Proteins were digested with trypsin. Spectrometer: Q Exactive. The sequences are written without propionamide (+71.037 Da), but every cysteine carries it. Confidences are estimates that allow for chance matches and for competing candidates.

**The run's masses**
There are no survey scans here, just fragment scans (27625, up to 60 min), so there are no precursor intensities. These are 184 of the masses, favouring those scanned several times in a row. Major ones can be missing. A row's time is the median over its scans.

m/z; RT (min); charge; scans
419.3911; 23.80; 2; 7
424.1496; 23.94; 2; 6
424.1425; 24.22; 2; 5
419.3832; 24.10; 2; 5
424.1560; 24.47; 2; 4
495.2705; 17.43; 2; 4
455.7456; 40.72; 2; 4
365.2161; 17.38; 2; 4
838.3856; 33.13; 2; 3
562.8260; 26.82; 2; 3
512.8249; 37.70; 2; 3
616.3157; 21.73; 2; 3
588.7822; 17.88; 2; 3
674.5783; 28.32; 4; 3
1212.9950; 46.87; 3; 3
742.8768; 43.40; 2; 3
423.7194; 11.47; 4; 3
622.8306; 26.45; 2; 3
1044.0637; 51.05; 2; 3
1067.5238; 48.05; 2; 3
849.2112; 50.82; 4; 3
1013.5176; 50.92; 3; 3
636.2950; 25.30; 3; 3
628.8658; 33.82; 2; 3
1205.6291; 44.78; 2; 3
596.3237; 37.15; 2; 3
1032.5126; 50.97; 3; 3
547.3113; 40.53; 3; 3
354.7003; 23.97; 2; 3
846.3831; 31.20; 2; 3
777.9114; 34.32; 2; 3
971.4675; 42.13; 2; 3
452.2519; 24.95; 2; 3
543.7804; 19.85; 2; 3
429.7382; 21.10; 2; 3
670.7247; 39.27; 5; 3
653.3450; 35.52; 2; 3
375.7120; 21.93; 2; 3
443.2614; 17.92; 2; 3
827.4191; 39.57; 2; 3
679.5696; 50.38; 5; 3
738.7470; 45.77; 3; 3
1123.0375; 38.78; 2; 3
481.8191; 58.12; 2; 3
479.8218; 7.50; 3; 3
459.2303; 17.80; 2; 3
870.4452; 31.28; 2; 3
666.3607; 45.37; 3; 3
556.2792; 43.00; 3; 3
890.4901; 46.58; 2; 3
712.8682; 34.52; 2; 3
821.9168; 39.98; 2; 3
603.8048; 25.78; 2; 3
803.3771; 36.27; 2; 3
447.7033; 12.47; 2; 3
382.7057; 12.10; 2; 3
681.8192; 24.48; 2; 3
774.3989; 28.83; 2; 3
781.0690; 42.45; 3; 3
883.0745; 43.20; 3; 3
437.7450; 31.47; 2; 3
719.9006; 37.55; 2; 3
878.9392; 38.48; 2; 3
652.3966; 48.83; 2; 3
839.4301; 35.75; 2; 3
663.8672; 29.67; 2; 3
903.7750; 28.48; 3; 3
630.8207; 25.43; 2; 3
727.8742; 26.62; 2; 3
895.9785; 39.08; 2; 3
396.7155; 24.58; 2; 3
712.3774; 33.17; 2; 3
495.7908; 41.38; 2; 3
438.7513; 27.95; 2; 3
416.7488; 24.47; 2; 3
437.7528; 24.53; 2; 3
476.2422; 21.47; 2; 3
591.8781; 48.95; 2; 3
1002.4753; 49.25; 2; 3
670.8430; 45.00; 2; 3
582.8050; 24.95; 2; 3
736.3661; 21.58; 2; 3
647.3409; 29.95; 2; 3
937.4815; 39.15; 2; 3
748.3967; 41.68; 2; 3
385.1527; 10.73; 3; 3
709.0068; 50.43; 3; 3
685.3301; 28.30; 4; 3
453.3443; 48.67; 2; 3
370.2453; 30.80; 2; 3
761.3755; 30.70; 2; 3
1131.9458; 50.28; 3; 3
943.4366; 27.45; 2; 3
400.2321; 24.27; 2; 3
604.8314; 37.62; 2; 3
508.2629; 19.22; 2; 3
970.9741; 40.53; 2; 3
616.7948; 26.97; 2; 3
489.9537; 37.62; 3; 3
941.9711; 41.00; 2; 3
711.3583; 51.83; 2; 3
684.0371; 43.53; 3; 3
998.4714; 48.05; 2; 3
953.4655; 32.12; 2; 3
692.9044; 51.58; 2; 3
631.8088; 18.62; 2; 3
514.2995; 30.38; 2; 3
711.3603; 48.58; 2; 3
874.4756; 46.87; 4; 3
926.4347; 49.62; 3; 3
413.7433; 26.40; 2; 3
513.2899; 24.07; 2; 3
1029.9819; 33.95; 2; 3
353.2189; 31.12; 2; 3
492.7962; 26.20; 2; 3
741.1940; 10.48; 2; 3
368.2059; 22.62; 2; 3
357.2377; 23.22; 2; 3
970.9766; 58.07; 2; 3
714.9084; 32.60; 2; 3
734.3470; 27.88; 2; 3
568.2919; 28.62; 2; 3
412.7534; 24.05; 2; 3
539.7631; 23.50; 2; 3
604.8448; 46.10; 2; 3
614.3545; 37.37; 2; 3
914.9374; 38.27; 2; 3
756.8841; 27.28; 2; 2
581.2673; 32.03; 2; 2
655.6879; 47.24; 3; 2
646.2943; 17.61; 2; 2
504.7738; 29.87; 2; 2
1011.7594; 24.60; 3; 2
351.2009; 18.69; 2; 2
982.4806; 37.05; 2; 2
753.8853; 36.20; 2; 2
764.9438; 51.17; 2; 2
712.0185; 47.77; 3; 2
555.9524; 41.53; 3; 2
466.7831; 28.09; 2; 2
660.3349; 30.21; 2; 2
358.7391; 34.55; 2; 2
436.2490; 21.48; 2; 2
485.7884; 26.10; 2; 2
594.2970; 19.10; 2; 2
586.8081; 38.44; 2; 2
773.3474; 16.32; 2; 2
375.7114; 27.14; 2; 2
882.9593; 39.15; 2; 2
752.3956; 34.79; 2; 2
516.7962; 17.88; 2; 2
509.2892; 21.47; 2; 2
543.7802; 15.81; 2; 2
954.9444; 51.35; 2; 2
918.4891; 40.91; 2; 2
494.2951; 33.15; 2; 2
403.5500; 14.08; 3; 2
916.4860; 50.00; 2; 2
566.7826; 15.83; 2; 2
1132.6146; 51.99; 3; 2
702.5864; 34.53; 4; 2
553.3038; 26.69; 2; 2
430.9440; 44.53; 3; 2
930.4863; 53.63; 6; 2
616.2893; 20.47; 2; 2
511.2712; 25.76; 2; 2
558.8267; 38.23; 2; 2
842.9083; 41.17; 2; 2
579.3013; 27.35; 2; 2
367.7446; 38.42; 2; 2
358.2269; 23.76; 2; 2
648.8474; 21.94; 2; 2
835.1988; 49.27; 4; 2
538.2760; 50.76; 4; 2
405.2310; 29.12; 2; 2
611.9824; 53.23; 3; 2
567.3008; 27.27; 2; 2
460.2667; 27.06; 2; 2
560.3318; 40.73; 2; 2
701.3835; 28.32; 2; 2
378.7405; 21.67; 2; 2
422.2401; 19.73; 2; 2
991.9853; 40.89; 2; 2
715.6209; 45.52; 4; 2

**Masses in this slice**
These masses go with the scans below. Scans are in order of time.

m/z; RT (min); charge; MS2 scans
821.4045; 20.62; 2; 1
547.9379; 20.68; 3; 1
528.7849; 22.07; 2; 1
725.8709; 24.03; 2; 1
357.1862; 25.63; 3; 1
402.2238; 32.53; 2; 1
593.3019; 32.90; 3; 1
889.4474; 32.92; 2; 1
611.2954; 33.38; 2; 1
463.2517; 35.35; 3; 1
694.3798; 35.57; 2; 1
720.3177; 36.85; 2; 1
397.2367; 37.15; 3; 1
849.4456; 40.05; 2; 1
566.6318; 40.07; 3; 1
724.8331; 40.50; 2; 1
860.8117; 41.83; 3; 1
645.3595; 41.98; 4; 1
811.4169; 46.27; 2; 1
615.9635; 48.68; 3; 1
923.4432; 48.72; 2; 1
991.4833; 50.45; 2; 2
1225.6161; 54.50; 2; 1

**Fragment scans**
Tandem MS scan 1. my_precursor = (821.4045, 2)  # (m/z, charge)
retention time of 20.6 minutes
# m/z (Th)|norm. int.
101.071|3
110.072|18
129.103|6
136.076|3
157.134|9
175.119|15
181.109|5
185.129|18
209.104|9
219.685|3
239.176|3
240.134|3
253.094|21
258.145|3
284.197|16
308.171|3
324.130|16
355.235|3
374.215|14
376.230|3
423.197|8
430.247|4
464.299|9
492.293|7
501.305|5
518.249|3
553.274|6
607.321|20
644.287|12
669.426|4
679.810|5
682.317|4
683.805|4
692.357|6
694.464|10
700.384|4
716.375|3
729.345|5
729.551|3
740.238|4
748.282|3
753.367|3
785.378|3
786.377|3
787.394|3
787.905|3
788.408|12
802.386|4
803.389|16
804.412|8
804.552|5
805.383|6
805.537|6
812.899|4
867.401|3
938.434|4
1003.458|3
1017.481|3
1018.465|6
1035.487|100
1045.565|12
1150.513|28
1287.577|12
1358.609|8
Fragment matches:
175.119: y1 +R
553.274: y4 +TYN
682.317: y5 +E
867.401: y7 +NA
938.434: y8 +A
1035.487: y9 +P
518.249: y9^2
1150.513: y10 +D
1287.577: y11 +H
644.287: y11^2
1358.609: y12 +A
679.810: y12^2
729.345: y13^2 +V
185.129: b2 +AL
284.197: b3 +V
355.235: b4 +A
492.293: b5 +H
607.321: b6 +D
1017.481: y9-18
1018.465: y9-17
157.134: a2
464.299: a5
812.899: precursor-17^2
181.109: internal AH-28
209.104: internal AH
253.094: internal HD
308.171: internal VAH
324.130: internal AHD
423.197: internal VAHD
110.072: immonium H
136.076: immonium Y
Peptide call: ALVAHDPANAETYNR
Match confidence: secure

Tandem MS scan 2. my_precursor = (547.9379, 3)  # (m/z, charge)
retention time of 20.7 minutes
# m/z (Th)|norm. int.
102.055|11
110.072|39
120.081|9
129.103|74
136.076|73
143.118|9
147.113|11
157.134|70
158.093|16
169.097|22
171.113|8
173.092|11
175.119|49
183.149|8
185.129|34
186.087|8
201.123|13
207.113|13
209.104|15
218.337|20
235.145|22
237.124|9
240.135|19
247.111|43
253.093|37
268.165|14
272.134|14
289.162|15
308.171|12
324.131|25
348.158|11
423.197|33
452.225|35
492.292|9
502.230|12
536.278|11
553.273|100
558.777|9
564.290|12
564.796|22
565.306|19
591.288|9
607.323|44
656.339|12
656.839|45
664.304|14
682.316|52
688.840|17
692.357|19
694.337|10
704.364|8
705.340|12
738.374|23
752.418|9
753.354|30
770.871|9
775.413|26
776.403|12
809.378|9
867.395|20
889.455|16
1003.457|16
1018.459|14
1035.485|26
Same neutral mass as scan 1, in a different charge state and at about the same time. Shared peaks include that scan's b2, b5, b6, y1, y4, y5, y7 and y9.
Fragment matches:
175.119: y1 +R
289.162: y2 +N
452.225: y3 +Y
553.273: y4 +T
682.316: y5 +E
753.354: y6 +A
867.395: y7 +N
1035.485: y9 +PA
185.129: b2 +AL
492.292: b5 +VAH
607.323: b6 +D
775.413: b8 +PA
889.455: b9 +N
158.093: y1-17
272.134: y2-17
664.304: y5-18
1018.459: y9-17
157.134: a2
143.118: internal VA-28
169.097: internal PA
171.113: internal VA
186.087: internal AN
209.104: internal AH
253.093: internal HD
308.171: internal VAH
324.131: internal AHD
423.197: internal VAHD
102.055: immonium E
110.072: immonium H
136.076: immonium Y
Peptide call: ALVAHDPANAETYNR
Match confidence: secure

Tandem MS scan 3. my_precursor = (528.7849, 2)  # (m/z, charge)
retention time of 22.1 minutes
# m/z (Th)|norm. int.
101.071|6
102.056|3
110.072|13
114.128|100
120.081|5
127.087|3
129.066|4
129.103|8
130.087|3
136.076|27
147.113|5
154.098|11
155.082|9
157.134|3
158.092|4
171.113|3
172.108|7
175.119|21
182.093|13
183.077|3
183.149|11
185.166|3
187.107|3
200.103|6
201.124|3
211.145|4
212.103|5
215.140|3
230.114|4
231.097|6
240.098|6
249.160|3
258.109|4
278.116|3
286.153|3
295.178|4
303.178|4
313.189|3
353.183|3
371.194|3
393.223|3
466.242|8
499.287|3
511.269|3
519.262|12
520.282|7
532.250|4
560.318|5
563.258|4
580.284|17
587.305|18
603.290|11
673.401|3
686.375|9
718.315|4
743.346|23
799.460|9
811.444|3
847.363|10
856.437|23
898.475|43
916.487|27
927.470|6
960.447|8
Fragment matches:
175.119: y1 +R
393.223: y3 +FA
587.305: y5 +GH
686.375: y6 +V
799.460: y7 +L
258.109: b2 +QE
371.194: b3 +L
158.092: y1-17
240.098: b2-18
353.183: b3-18
101.071: a1
230.114: a2
102.056: immonium E
110.072: immonium H
120.081: immonium F
Peptide call: QELVGHFAR
Match confidence: secure

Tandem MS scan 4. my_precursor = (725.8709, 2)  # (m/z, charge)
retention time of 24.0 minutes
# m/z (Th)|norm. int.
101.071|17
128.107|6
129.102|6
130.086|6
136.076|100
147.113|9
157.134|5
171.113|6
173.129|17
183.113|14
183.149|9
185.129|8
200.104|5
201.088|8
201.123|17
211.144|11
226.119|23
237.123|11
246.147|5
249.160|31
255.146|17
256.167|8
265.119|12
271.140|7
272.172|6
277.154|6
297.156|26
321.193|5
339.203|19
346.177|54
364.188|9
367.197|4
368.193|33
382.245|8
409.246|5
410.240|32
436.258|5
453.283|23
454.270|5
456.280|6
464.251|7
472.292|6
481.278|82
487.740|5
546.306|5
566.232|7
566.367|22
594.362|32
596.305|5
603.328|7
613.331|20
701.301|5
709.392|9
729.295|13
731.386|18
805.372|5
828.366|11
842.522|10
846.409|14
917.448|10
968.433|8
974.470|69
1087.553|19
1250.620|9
Fragment matches:
147.113: y1 +K
409.246: y3 +YV
546.306: y4 +H
603.328: y5 +G
731.386: y7 +GA
846.409: y8 +D
917.448: y9 +A
974.470: y10 +G
487.740: y10^2
1087.553: y11 +I
1250.620: y12 +Y
201.123: b2 +VT
364.188: b3 +Y
129.102: y1-18
130.086: y1-17
183.113: b2-18
346.177: b3-18
173.129: a2
136.076: immonium Y
Peptide call: VTYIGADGAGHYVK
Match confidence: secure

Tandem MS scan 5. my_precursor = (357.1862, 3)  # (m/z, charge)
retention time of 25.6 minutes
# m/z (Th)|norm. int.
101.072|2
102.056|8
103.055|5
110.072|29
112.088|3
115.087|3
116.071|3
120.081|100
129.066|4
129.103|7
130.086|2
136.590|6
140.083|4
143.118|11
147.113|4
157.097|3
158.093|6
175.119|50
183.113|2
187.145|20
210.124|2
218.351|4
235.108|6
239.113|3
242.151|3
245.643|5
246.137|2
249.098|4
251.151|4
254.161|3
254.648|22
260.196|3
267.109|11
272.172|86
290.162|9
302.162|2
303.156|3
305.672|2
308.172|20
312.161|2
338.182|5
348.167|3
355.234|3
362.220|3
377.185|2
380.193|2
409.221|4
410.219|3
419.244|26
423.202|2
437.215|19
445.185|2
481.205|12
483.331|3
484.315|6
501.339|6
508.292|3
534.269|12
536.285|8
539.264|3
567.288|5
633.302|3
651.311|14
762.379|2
Fragment matches:
175.119: y1 +R
272.172: y2 +P
136.590: y2^2
419.244: y3 +F
210.124: y3^2
534.269: y4 +D
762.379: y6 +EV
308.172: b3 +GLH
437.215: b4 +E
536.285: b5 +V
651.311: b6 +D
158.093: y1-17
254.161: y2-18
290.162: b3-18
633.302: b6-18
143.118: a2
409.221: a4
508.292: a5
239.113: internal HE-28
249.098: internal HE-18
251.151: internal LH
267.109: internal HE
380.193: internal LHE
481.205: internal HEVD
102.056: immonium E
110.072: immonium H
112.088: immonium R-17
120.081: immonium F
Peptide call: GLHEVDFPR
Match confidence: secure

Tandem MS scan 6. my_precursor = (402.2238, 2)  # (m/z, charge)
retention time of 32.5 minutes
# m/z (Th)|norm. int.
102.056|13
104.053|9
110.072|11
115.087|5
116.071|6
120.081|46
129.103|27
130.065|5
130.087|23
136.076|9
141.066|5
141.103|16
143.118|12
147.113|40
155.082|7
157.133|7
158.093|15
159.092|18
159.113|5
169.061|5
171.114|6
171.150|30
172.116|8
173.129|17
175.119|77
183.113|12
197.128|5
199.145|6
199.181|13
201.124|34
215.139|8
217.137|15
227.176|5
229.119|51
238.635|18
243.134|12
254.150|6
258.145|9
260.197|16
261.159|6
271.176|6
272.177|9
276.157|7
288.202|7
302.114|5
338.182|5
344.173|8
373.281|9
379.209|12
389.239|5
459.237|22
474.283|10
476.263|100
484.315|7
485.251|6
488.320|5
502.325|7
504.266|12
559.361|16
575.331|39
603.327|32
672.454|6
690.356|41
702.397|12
Fragment matches:
175.119: y1 +R
379.209: y3 +GF
476.263: y4 +P
238.635: y4^2
575.331: y5 +V
690.356: y6 +D
229.119: b2 +ID
158.093: y1-17
459.237: y4-17
201.124: a2
155.082: internal PG
197.128: internal VP
254.150: internal VPG
120.081: immonium F
Peptide call: IDVPGFR
Match confidence: secure

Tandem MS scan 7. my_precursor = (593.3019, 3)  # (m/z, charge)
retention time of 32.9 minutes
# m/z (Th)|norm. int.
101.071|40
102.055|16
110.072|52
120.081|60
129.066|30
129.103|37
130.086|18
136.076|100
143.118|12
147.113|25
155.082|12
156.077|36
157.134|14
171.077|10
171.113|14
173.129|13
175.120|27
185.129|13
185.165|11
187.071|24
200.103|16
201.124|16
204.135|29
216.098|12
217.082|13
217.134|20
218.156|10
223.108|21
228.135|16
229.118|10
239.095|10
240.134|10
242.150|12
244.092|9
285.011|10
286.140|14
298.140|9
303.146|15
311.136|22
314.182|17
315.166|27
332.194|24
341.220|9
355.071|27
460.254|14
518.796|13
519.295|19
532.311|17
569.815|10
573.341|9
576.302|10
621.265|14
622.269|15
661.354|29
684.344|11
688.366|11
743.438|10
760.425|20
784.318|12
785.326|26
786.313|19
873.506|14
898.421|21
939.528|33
Fragment matches:
147.113: y1 +K
204.135: y2 +G
332.194: y3 +Q
532.311: y5 +SI
661.354: y6 +E
760.425: y7 +V
873.506: y8 +L
569.815: y10^2 +HQ
129.066: b2 +AG
216.098: b3 +S
129.103: y1-18
130.086: y1-17
314.182: y3-18
315.166: y3-17
622.269: b6-18
101.071: a2
173.129: internal SI-28
201.124: internal SI
217.082: internal ES
229.118: internal VE
242.150: internal QL
341.220: internal QLV
102.055: immonium E
110.072: immonium H
120.081: immonium F
136.076: immonium Y
Peptide call: AGSYFNHQLVESIQGK
Match confidence: secure

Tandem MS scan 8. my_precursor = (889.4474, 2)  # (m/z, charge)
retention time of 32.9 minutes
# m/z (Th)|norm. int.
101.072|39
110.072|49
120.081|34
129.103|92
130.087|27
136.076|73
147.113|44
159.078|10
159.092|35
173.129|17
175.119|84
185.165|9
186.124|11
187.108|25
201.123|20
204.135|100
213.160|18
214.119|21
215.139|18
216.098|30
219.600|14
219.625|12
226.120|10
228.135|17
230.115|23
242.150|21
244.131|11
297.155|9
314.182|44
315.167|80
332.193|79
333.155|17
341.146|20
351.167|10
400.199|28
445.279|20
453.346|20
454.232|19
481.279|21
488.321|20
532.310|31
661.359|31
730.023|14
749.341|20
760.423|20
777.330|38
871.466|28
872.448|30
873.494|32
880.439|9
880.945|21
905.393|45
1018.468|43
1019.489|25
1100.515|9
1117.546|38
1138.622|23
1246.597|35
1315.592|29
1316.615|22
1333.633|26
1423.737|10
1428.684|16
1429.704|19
Same neutral mass as scan 7, at another charge and at about the same time. The peaks in common include scan 7's b3, y1, y2, y3, y5, y6, y7 and y8.
Fragment matches:
147.113: y1 +K
204.135: y2 +G
332.193: y3 +Q
445.279: y4 +I
532.310: y5 +S
661.359: y6 +E
760.423: y7 +V
873.494: y8 +L
1138.622: y10 +HQ
216.098: b3 +AGS
777.330: b7
905.393: b8 +Q
1018.468: b9 +L
1117.546: b10 +V
1246.597: b11 +E
1333.633: b12 +S
129.103: y1-18
130.087: y1-17
186.124: y2-18
187.108: y2-17
314.182: y3-18
315.167: y3-17
1100.515: b10-17
1315.592: b12-18
1428.684: b13-18
101.072: a2
749.341: a7
880.439: precursor-18^2
880.945: precursor-17^2
173.129: internal SI-28
185.165: internal LV-28
201.123: internal SI
213.160: internal LV
242.150: internal QL
110.072: immonium H
120.081: immonium F
136.076: immonium Y
Peptide call: AGSYFNHQLVESIQGK
Match confidence: secure

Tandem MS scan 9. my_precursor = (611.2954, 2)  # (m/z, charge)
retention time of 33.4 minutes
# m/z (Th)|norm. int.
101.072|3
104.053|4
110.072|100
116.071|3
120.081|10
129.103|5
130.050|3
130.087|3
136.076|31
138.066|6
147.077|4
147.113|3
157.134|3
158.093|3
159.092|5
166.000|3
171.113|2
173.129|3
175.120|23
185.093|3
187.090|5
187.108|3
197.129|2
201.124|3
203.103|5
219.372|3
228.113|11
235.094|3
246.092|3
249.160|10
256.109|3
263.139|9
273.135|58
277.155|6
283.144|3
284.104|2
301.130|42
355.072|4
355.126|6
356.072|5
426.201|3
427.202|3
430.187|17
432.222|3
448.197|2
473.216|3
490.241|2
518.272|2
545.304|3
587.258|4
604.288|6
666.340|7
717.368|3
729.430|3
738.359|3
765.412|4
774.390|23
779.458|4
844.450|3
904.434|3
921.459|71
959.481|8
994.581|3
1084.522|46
Fragment matches:
175.120: y1 +R
490.241: y3 +WE
604.288: y4 +N
717.368: y5 +I
774.390: y6 +G
921.459: y7 +F
1084.522: y8 +Y
301.130: b2 +HY
448.197: b3 +F
158.093: y1-17
473.216: y3-17
587.258: y4-17
904.434: y7-17
430.187: b3-18
273.135: a2
171.113: internal GI
432.222: internal FGIN
110.072: immonium H
120.081: immonium F
136.076: immonium Y
159.092: immonium W
Peptide call: HYFGINWER
Match confidence: secure

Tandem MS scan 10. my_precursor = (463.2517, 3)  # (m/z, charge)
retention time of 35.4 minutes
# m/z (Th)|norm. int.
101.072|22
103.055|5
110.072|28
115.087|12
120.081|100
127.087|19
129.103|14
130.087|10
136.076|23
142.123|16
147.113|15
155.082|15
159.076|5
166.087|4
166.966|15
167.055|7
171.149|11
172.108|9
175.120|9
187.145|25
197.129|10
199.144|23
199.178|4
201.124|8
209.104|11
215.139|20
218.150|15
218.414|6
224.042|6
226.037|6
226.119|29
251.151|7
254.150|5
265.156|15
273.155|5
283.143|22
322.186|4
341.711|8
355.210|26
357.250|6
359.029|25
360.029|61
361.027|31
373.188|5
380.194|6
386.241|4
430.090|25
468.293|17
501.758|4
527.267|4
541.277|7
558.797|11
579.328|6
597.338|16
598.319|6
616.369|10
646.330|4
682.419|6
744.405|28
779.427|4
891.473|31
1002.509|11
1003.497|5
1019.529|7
Fragment matches:
147.113: y1 +K
218.150: y2 +A
355.210: y3 +H
468.293: y4 +L
597.338: y5 +E
744.405: y6 +F
891.473: y7 +F
1019.529: y8 +Q
558.797: y9^2 +P
215.139: b2 +IT
129.103: y1-18
130.087: y1-17
201.124: y2-17
579.328: y5-18
1002.509: y8-17
501.758: y8-17^2
197.129: b2-18
254.150: b3-18
187.145: a2
127.087: internal GP-28
155.082: internal GP
159.076: internal TG
209.104: internal HA
226.119: internal PQ
251.151: internal LH
283.143: internal GPQ
322.186: internal LHA
373.188: internal PQF
380.194: internal ELH
101.072: immonium Q
110.072: immonium H
120.081: immonium F
Peptide call: ITGPQFFELHAK
Match confidence: secure

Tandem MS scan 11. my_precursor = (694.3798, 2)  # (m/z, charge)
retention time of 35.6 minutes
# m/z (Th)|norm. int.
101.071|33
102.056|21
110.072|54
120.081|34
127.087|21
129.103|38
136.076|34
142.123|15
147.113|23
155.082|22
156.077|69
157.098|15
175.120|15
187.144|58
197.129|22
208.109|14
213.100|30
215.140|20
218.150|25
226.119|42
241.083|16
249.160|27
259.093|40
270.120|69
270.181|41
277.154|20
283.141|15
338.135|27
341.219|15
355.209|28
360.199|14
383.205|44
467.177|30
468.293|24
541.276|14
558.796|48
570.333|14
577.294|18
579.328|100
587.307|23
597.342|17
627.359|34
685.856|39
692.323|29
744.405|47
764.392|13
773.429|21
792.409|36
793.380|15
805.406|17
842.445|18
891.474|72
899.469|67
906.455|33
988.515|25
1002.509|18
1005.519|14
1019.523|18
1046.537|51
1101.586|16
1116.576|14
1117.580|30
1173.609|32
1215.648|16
Same neutral mass as scan 10, at another charge and at about the same time. Shared peaks include scan 10's y2, y3, y4, y5, y6, y7, y8 and y9^2.
Fragment matches:
147.113: y1 +K
218.150: y2 +A
355.209: y3 +H
468.293: y4 +L
597.342: y5 +E
744.405: y6 +F
891.474: y7 +F
1019.523: y8 +Q
1116.576: y9 +P
558.796: y9^2
1173.609: y10 +G
587.307: y10^2
215.140: b2 +IT
129.103: y1-18
579.328: y5-18
1002.509: y8-17
197.129: b2-18
187.144: a2
685.856: precursor-17^2
283.141: internal GPQ
101.071: immonium Q
102.056: immonium E
110.072: immonium H
120.081: immonium F
Peptide call: ITGPQFFELHAK
Match confidence: probable

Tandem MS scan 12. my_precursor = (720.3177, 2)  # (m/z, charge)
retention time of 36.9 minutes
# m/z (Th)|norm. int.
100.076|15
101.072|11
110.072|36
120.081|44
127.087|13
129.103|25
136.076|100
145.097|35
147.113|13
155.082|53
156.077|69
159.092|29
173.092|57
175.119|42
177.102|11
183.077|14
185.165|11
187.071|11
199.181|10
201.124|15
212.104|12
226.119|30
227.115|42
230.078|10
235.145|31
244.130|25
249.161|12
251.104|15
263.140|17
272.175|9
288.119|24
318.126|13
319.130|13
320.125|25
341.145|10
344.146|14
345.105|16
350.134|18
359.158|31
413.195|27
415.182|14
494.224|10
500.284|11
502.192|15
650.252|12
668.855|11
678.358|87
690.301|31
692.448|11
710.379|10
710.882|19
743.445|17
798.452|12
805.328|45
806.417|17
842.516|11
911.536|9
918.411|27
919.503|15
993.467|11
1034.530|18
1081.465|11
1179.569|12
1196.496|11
Fragment matches:
156.077: y1 +H
227.115: y2 +A
413.195: y3 +W
690.301: y6 +GGY
805.328: y7 +D
918.411: y8 +I
1081.465: y9 +Y
1196.496: y10 +D
173.092: b2 +AT
244.130: b3 +A
359.158: b4 +D
155.082: b2-18
226.119: b3-18
341.145: b4-18
145.097: a2
187.071: internal AD
230.078: internal DGG
288.119: internal TAD
350.134: internal ADY
110.072: immonium H
136.076: immonium Y
159.092: immonium W
Peptide call: ATADYIDGGYWAH
Match confidence: secure

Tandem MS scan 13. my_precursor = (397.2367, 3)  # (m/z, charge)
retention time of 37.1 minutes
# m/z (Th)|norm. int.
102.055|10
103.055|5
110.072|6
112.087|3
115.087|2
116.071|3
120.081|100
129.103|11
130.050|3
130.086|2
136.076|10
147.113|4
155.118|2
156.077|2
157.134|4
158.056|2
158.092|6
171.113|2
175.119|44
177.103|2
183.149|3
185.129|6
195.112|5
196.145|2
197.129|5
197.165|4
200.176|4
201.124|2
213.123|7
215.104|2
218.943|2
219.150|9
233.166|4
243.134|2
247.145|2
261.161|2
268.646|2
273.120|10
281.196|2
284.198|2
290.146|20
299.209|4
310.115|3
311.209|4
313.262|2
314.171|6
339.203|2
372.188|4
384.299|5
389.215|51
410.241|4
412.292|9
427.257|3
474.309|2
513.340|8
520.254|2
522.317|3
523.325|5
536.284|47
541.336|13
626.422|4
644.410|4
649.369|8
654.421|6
Fragment matches:
175.119: y1 +R
290.146: y2 +D
389.215: y3 +V
195.112: y3^2
536.284: y4 +F
268.646: y4^2
649.369: y5 +L
299.209: b3 +KVA
412.292: b4 +L
541.336: b5 +E
654.421: b6 +L
158.092: y1-17
273.120: y2-17
372.188: y3-17
281.196: b3-18
523.325: b5-18
200.176: a2
384.299: a4
513.340: a5
626.422: a6
157.134: internal AL-28
171.113: internal VA
185.129: internal AL
215.104: internal VD
219.150: internal FV-28
233.166: internal LF-28
243.134: internal LE
247.145: internal FV
261.161: internal LF
284.198: internal VAL
314.171: internal ALE
427.257: internal ALEL
102.055: immonium E
112.087: immonium R-17
120.081: immonium F
Peptide call: KVALELFVDR
Match confidence: secure

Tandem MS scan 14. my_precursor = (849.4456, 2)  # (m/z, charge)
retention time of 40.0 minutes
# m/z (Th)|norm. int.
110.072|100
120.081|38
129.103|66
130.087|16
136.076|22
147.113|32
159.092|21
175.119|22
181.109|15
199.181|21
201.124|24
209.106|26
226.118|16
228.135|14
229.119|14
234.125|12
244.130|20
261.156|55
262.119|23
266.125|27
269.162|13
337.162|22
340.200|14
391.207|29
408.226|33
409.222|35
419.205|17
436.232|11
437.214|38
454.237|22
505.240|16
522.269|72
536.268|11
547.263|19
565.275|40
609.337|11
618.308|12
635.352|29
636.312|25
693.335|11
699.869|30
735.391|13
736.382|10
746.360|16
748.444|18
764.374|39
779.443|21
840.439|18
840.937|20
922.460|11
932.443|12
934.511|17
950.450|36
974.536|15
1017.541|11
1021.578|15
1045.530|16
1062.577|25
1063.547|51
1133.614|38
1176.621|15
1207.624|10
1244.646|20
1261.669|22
Fragment matches:
147.113: y1 +K
261.156: y2 +N
408.226: y3 +F
522.269: y4 +N
635.352: y5 +I
748.444: y6 +L
934.511: y7 +W
1062.577: y9 +GA
1133.614: y10 +A
1261.669: y11 +Q
699.869: y12^2 +H
735.391: y13^2 +A
229.119: b2 +EV
437.214: b4 +AH
565.275: b5 +Q
636.312: b6 +A
693.335: b7 +G
764.374: b8 +A
950.450: b9 +W
1176.621: b11 +LI
129.103: y1-18
130.087: y1-17
244.130: y2-17
505.240: y4-17
1244.646: y11-17
419.205: b4-18
547.263: b5-18
746.360: b8-18
932.443: b9-18
1045.530: b10-18
201.124: a2
409.222: a4
922.460: a9
840.439: precursor-18^2
840.937: precursor-17^2
181.109: internal AH-28
209.106: internal AH
228.135: internal IN
234.125: internal NF-28
262.119: internal NF
266.125: internal HQ
337.162: internal AHQ
436.232: internal VAHQ
110.072: immonium H
120.081: immonium F
159.092: immonium W
Peptide call: EVAHQAGAWLINFNK
Match confidence: secure

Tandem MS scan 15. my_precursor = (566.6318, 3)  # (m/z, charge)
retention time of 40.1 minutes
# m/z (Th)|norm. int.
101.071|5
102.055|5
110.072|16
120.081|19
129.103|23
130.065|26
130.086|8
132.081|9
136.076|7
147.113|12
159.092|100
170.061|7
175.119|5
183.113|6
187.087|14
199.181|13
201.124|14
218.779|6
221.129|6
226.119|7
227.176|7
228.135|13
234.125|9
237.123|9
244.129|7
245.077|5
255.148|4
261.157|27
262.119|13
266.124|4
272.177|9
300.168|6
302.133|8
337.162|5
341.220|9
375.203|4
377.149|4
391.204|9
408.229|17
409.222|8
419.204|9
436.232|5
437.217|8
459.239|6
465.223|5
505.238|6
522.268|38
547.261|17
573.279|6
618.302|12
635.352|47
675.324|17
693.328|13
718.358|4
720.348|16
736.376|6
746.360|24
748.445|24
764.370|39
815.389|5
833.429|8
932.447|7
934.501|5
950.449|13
The same neutral mass as scan 14, in a different charge state and at about the same time. The peaks in common include that scan's b7, b8, b9, y1, y2, y3, y4 and y5.
Fragment matches:
147.113: y1 +K
261.157: y2 +N
408.229: y3 +F
522.268: y4 +N
635.352: y5 +I
437.217: b4
693.328: b7 +QAG
764.370: b8 +A
950.449: b9 +W
129.103: y1-18
130.086: y1-17
244.129: y2-17
505.238: y4-17
419.204: b4-18
547.261: b5-18
618.302: b6-18
675.324: b7-18
746.360: b8-18
932.447: b9-18
102.055: a1
201.124: a2
409.222: a4
736.376: a8
199.181: internal LI-28
227.176: internal LI
228.135: internal IN
234.125: internal NF-28
262.119: internal NF
266.124: internal HQ
337.162: internal AHQ
341.220: internal LIN
375.203: internal INF
436.232: internal VAHQ
101.071: immonium Q
110.072: immonium H
120.081: immonium F
159.092: immonium W
Peptide call: EVAHQAGAWLINFNK
Match confidence: secure

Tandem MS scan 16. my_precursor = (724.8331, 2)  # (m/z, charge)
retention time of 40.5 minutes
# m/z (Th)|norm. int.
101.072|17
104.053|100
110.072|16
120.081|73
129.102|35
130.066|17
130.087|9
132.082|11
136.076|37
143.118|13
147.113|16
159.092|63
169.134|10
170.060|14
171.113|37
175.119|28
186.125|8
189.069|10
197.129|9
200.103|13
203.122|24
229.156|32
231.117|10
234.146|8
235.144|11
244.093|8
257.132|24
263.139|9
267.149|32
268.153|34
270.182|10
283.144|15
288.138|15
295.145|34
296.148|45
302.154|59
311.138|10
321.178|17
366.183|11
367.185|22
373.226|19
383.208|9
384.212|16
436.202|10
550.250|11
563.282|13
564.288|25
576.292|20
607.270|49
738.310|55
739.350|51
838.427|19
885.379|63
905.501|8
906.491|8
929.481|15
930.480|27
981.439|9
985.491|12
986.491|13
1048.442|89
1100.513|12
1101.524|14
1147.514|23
Fragment matches:
147.113: y1 +K
234.146: y2 +S
321.178: y3 +S
436.202: y4 +D
550.250: y5 +N
607.270: y6 +G
738.310: y7 +M
885.379: y8 +F
1048.442: y9 +Y
1147.514: y10 +V
171.113: b2 +LG
302.154: b3 +M
564.288: b5 +VY
129.102: y1-18
130.087: y1-17
383.208: b4-18
143.118: a2
189.069: internal GM
203.122: internal MV-28
231.117: internal MV
235.144: internal VY-28
263.139: internal VY
283.144: internal YF-28
288.138: internal GMV
311.138: internal YF
104.053: immonium M
120.081: immonium F
136.076: immonium Y
Peptide call: LGMVYFMGNDSSK
Match confidence: secure

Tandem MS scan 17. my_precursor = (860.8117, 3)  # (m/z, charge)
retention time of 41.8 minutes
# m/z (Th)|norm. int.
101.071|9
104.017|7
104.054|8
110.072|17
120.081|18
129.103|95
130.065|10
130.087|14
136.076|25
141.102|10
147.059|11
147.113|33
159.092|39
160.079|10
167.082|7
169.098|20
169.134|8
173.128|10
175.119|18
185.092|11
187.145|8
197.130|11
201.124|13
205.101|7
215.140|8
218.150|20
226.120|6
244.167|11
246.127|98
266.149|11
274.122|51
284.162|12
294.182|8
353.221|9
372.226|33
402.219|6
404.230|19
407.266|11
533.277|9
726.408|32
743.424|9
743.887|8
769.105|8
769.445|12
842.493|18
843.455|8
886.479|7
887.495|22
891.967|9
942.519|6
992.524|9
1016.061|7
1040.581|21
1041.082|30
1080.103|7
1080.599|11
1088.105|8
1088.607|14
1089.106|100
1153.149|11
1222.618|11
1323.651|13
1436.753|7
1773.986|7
Fragment matches:
147.113: y1 +K
218.150: y2 +A
404.230: y3 +W
533.277: y4 +E
942.519: y17^2
1040.581: y19^2 +PV
1089.106: y20^2 +P
726.408: y20^3
1153.149: y21^2 +K
769.105: y21^3
274.122: b2 +CV
402.219: b3 +K
1088.105: b20^2
129.103: y1-18
130.087: y1-17
201.124: y2-17
1080.103: y20-18^2
1080.599: y20-17^2
147.059: a1
246.127: a2
169.134: internal PV-28
187.145: internal IT-28
197.130: internal PV
215.140: internal IT
294.182: internal PPV
407.266: internal PPVI
159.092: immonium W
769.445: y21^3 M+1
1041.082: y19^2 M+1
1088.607: b20^2 M+1
Peptide call: CVKPPVIIGDVSRPEAITVEWAK selected as M+2
Match confidence: probable

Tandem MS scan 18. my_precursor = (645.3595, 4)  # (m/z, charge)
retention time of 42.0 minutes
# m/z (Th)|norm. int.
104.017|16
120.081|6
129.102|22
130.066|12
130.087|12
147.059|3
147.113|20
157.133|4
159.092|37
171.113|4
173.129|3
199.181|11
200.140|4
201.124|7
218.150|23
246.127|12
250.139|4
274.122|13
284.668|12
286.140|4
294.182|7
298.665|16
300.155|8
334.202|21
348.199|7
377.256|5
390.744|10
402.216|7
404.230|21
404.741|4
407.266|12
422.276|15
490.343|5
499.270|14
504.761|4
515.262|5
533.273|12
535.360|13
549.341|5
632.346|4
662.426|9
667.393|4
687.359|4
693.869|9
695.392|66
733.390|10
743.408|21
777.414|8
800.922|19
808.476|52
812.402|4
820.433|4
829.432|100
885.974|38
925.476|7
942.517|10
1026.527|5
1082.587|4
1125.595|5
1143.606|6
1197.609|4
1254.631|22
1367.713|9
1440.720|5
Fragment matches:
147.113: y1 +K
218.150: y2 +A
404.230: y3 +W
533.273: y4 +E
632.346: y5 +V
733.390: y6 +T
1143.606: y10
693.869: y12^2 +SR
743.408: y13^2 +V
800.922: y14^2 +D
829.432: y15^2 +G
885.974: y16^2 +I
942.517: y17^2 +I
274.122: b2 +CV
402.216: b3 +K
499.270: b4 +P
250.139: b4^2
298.665: b5^2 +P
695.392: b6 +V
348.199: b6^2
808.476: b7 +I
404.741: b7^2
129.102: y1-18
130.087: y1-17
200.140: y2-18
201.124: y2-17
515.262: y4-18
1125.595: y10-18
820.433: y15-18^2
147.059: a1
246.127: a2
667.393: a6
171.113: internal IG
286.140: internal IGD
294.182: internal PPV
407.266: internal PPVI
422.276: internal VKPP
159.092: immonium W
Peptide call: CVKPPVIIGDVSRPEAITVEWAK
Match confidence: secure

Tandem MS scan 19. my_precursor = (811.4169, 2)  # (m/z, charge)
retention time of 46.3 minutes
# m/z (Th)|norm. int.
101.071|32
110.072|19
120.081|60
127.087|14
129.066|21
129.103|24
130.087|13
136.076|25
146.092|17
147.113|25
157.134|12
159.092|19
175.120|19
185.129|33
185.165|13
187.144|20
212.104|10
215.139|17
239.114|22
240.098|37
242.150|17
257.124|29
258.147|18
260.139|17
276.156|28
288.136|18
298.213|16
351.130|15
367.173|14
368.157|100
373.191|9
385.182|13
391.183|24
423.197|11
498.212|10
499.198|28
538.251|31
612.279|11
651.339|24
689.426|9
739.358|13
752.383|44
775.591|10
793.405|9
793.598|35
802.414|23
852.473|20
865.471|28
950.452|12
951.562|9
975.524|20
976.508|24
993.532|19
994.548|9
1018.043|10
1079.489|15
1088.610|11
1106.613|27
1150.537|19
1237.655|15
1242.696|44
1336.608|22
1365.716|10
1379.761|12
Fragment matches:
147.113: y1 +K
276.156: y2 +E
391.183: y3 +D
538.251: y4 +F
651.339: y5 +L
752.383: y6 +T
865.471: y7 +I
993.532: y8 +Q
1106.613: y9 +L
1237.655: y10 +M
1365.716: y11 +Q
257.124: b2 +QQ
385.182: b3 +Q
129.103: y1-18
130.087: y1-17
258.147: y2-18
975.524: y8-18
976.508: y8-17
1088.610: y9-18
239.114: b2-18
240.098: b2-17
367.173: b3-18
368.157: b3-17
498.212: b4-18
499.198: b4-17
612.279: b5-17
739.358: b6-18
101.071: a1
802.414: precursor-18^2
187.144: internal IT-28
215.139: internal IT
242.150: internal LQ
373.191: internal QML
120.081: immonium F
Peptide call: QQQMLQITLFDEK
Match confidence: secure
Probably mixed in: TWWAETTWQMQR, 2+, precursor 812.37. Ions: y1 175.120, b2 288.136, y7 950.452, y8 1079.489, y9 1150.537, y10 1336.608

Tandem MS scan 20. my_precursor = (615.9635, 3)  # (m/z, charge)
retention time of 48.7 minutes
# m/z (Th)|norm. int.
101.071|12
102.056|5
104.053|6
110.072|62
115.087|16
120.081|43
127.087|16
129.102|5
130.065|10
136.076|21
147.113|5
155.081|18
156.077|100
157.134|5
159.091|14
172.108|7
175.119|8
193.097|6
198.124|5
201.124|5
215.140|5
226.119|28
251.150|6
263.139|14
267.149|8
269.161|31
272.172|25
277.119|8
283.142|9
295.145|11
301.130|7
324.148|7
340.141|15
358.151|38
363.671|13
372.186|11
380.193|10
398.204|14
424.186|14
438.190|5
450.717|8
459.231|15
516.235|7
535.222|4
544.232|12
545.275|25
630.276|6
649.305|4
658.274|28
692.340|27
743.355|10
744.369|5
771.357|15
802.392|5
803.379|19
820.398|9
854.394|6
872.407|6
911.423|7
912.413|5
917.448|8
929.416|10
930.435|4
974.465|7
Fragment matches:
156.077: y1 +H
269.161: y2 +L
398.204: y3 +E
545.275: y4 +F
692.340: y5 +F
820.398: y6 +Q
917.448: y7 +P
459.231: y7^2
974.465: y8 +G
358.151: b3 +GYH
544.232: b4 +W
658.274: b5 +N
771.357: b6 +I
872.407: b7 +T
251.150: y2-18
380.193: y3-18
802.392: y6-18
803.379: y6-17
450.717: y7-17^2
340.141: b3-18
854.394: b7-18
911.423: b8-18
193.097: a2
516.235: a4
630.276: a5
127.087: internal GP-28
155.081: internal GP
198.124: internal PQ-28
215.140: internal IT
226.119: internal PQ
267.149: internal FF-28
277.119: internal FE
283.142: internal GPQ
295.145: internal FF
301.130: internal YH
324.148: internal HW
424.186: internal FFE
438.190: internal HWN
101.071: immonium Q
102.056: immonium E
110.072: immonium H
120.081: immonium F
136.076: immonium Y
159.091: immonium W
Peptide call: GYHWNITGPQFFELH
Match confidence: secure

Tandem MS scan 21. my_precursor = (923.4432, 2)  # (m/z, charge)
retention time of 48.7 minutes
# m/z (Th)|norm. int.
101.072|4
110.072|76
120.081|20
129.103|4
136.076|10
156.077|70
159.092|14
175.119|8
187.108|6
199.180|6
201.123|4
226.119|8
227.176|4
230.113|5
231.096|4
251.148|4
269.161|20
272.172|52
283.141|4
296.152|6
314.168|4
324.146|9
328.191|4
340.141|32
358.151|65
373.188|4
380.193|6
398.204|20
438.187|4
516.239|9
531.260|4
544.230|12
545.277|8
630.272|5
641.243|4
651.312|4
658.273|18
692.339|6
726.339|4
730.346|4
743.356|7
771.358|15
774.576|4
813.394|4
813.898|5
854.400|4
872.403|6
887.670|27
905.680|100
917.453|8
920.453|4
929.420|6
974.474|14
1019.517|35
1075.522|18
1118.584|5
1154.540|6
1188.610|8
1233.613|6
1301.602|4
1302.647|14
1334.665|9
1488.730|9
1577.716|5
Same neutral mass as scan 20, in a different charge state and at about the same time. Shared peaks include scan 20's b7, y1, y2, y3, y4, y5, y7 and y8.
Fragment matches:
156.077: y1 +H
269.161: y2 +L
398.204: y3 +E
545.277: y4 +F
692.339: y5 +F
917.453: y7 +PQ
974.474: y8 +G
1075.522: y9 +T
1188.610: y10 +I
1302.647: y11 +N
1488.730: y12 +W
813.394: y13^2 +H
358.151: b3 +GYH
544.230: b4 +W
658.273: b5 +N
771.358: b6 +I
872.403: b7 +T
929.420: b8 +G
1154.540: b10 +PQ
1301.602: b11 +F
651.312: b11^2
1577.716: b13 +FE
251.148: y2-18
380.193: y3-18
340.141: b3-18
641.243: b5-17
854.400: b7-18
516.239: a4
226.119: internal PQ
283.141: internal GPQ
296.152: internal HW-28
324.146: internal HW
373.188: internal PQF
438.187: internal HWN
101.072: immonium Q
110.072: immonium H
120.081: immonium F
136.076: immonium Y
159.092: immonium W
813.898: y13^2 M+1
Peptide call: GYHWNITGPQFFELH
Match confidence: secure

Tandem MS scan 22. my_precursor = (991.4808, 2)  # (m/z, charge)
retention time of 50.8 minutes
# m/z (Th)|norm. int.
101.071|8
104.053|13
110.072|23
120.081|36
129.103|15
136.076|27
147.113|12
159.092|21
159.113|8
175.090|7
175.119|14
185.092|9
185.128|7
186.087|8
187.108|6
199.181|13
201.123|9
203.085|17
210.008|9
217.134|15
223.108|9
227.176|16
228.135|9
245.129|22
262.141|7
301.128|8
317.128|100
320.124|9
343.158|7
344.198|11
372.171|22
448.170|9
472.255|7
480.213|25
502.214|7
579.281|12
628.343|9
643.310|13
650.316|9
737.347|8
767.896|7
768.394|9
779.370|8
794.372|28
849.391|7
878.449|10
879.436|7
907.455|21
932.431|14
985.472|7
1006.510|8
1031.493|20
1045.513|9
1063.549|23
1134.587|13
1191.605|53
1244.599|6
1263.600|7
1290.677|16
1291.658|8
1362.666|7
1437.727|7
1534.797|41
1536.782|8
Fragment matches:
147.113: y1 +K
262.141: y2 +D
480.213: y4 +SM
579.281: y5 +V
650.316: y6 +A
737.347: y7 +S
794.372: y8 +G
907.455: y9 +L
1006.510: y10 +V
1063.549: y11 +G
1134.587: y12 +A
1191.605: y13 +G
1290.677: y14 +V
1437.727: y15 +F
1534.797: y16 +P
767.896: y16^2
203.085: b2 +MA
317.128: b3 +N
448.170: b4 +M
129.103: y1-18
175.090: a2
159.113: internal VS-28
186.087: internal AN
187.108: internal VS
217.134: internal PF-28
228.135: internal VGA
245.129: internal PF
344.198: internal PFV
472.255: internal PFVGA
104.053: immonium M
120.081: immonium F
768.394: y16^2 M+1
Peptide call: MANMPFVGAGVLGSAVSMDK
Match confidence: secure

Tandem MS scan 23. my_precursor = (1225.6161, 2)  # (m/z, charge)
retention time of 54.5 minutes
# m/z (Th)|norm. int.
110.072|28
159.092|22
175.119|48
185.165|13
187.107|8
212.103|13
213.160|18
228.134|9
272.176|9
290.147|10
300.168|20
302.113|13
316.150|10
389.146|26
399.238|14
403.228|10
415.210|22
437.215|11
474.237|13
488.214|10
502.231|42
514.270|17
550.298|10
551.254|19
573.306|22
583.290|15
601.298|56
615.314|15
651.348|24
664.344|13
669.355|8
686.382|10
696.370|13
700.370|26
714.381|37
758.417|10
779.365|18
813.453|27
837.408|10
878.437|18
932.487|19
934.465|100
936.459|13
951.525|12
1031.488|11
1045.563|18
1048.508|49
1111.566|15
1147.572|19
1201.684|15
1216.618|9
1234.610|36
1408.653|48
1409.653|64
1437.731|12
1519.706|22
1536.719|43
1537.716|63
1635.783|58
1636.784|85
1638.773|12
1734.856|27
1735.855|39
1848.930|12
Fragment matches:
175.119: y1 +R
290.147: y2 +D
403.228: y3 +L
550.298: y4 +F
651.348: y5 +T
837.408: y7 +GE
934.465: y8 +P
1048.508: y9 +N
1147.572: y10 +V
1234.610: y11 +S
1408.653: y12 +C
1536.719: y13 +Q
1635.783: y14 +V
1734.856: y15 +V
213.160: b2 +VL
601.298: b5 +SDW
714.381: b6 +L
813.453: b7 +V
1031.488: y9-17
583.290: b5-18
696.370: b6-18
185.165: a2
573.306: a5
187.107: internal SV
212.103: internal NP
228.134: internal VQ
302.113: internal DW
316.150: internal LSD
389.146: internal SDW
399.238: internal WLV
502.231: internal LSDW
514.270: internal DWLV
159.092: immonium W
1409.653: y12 M+1
1537.716: y13 M+1
1636.784: y14 M+1
1735.855: y15 M+1
Peptide call: VLSDWLVVQCSVNPGETFLDR selected as M+2
Match confidence: probable
Competing matches: VLSDWLVVECSVNPGETFLDR selected as M+1 - outside chance

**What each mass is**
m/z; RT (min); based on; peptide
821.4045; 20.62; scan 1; ALVAHDPANAETYNR
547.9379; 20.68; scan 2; ALVAHDPANAETYNR
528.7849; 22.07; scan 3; QELVGHFAR
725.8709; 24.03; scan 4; VTYIGADGAGHYVK
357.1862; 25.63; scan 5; GLHEVDFPR
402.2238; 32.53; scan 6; IDVPGFR
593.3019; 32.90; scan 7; AGSYFNHQLVESIQGK
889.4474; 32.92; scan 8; AGSYFNHQLVESIQGK
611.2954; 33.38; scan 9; HYFGINWER
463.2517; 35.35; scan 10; ITGPQFFELHAK
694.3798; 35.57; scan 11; ITGPQFFELHAK
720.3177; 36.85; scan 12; ATADYIDGGYWAH
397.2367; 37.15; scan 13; KVALELFVDR
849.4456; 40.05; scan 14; EVAHQAGAWLINFNK
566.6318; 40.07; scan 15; EVAHQAGAWLINFNK
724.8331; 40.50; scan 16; LGMVYFMGNDSSK
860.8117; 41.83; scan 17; CVKPPVIIGDVSRPEAITVEWAK selected as M+2
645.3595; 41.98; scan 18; CVKPPVIIGDVSRPEAITVEWAK
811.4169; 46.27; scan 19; QQQMLQITLFDEK
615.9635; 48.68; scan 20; GYHWNITGPQFFELH
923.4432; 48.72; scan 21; GYHWNITGPQFFELH
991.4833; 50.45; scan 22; MANMPFVGAGVLGSAVSMDK
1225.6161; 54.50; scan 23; VLSDWLVVQCSVNPGETFLDR selected as M+2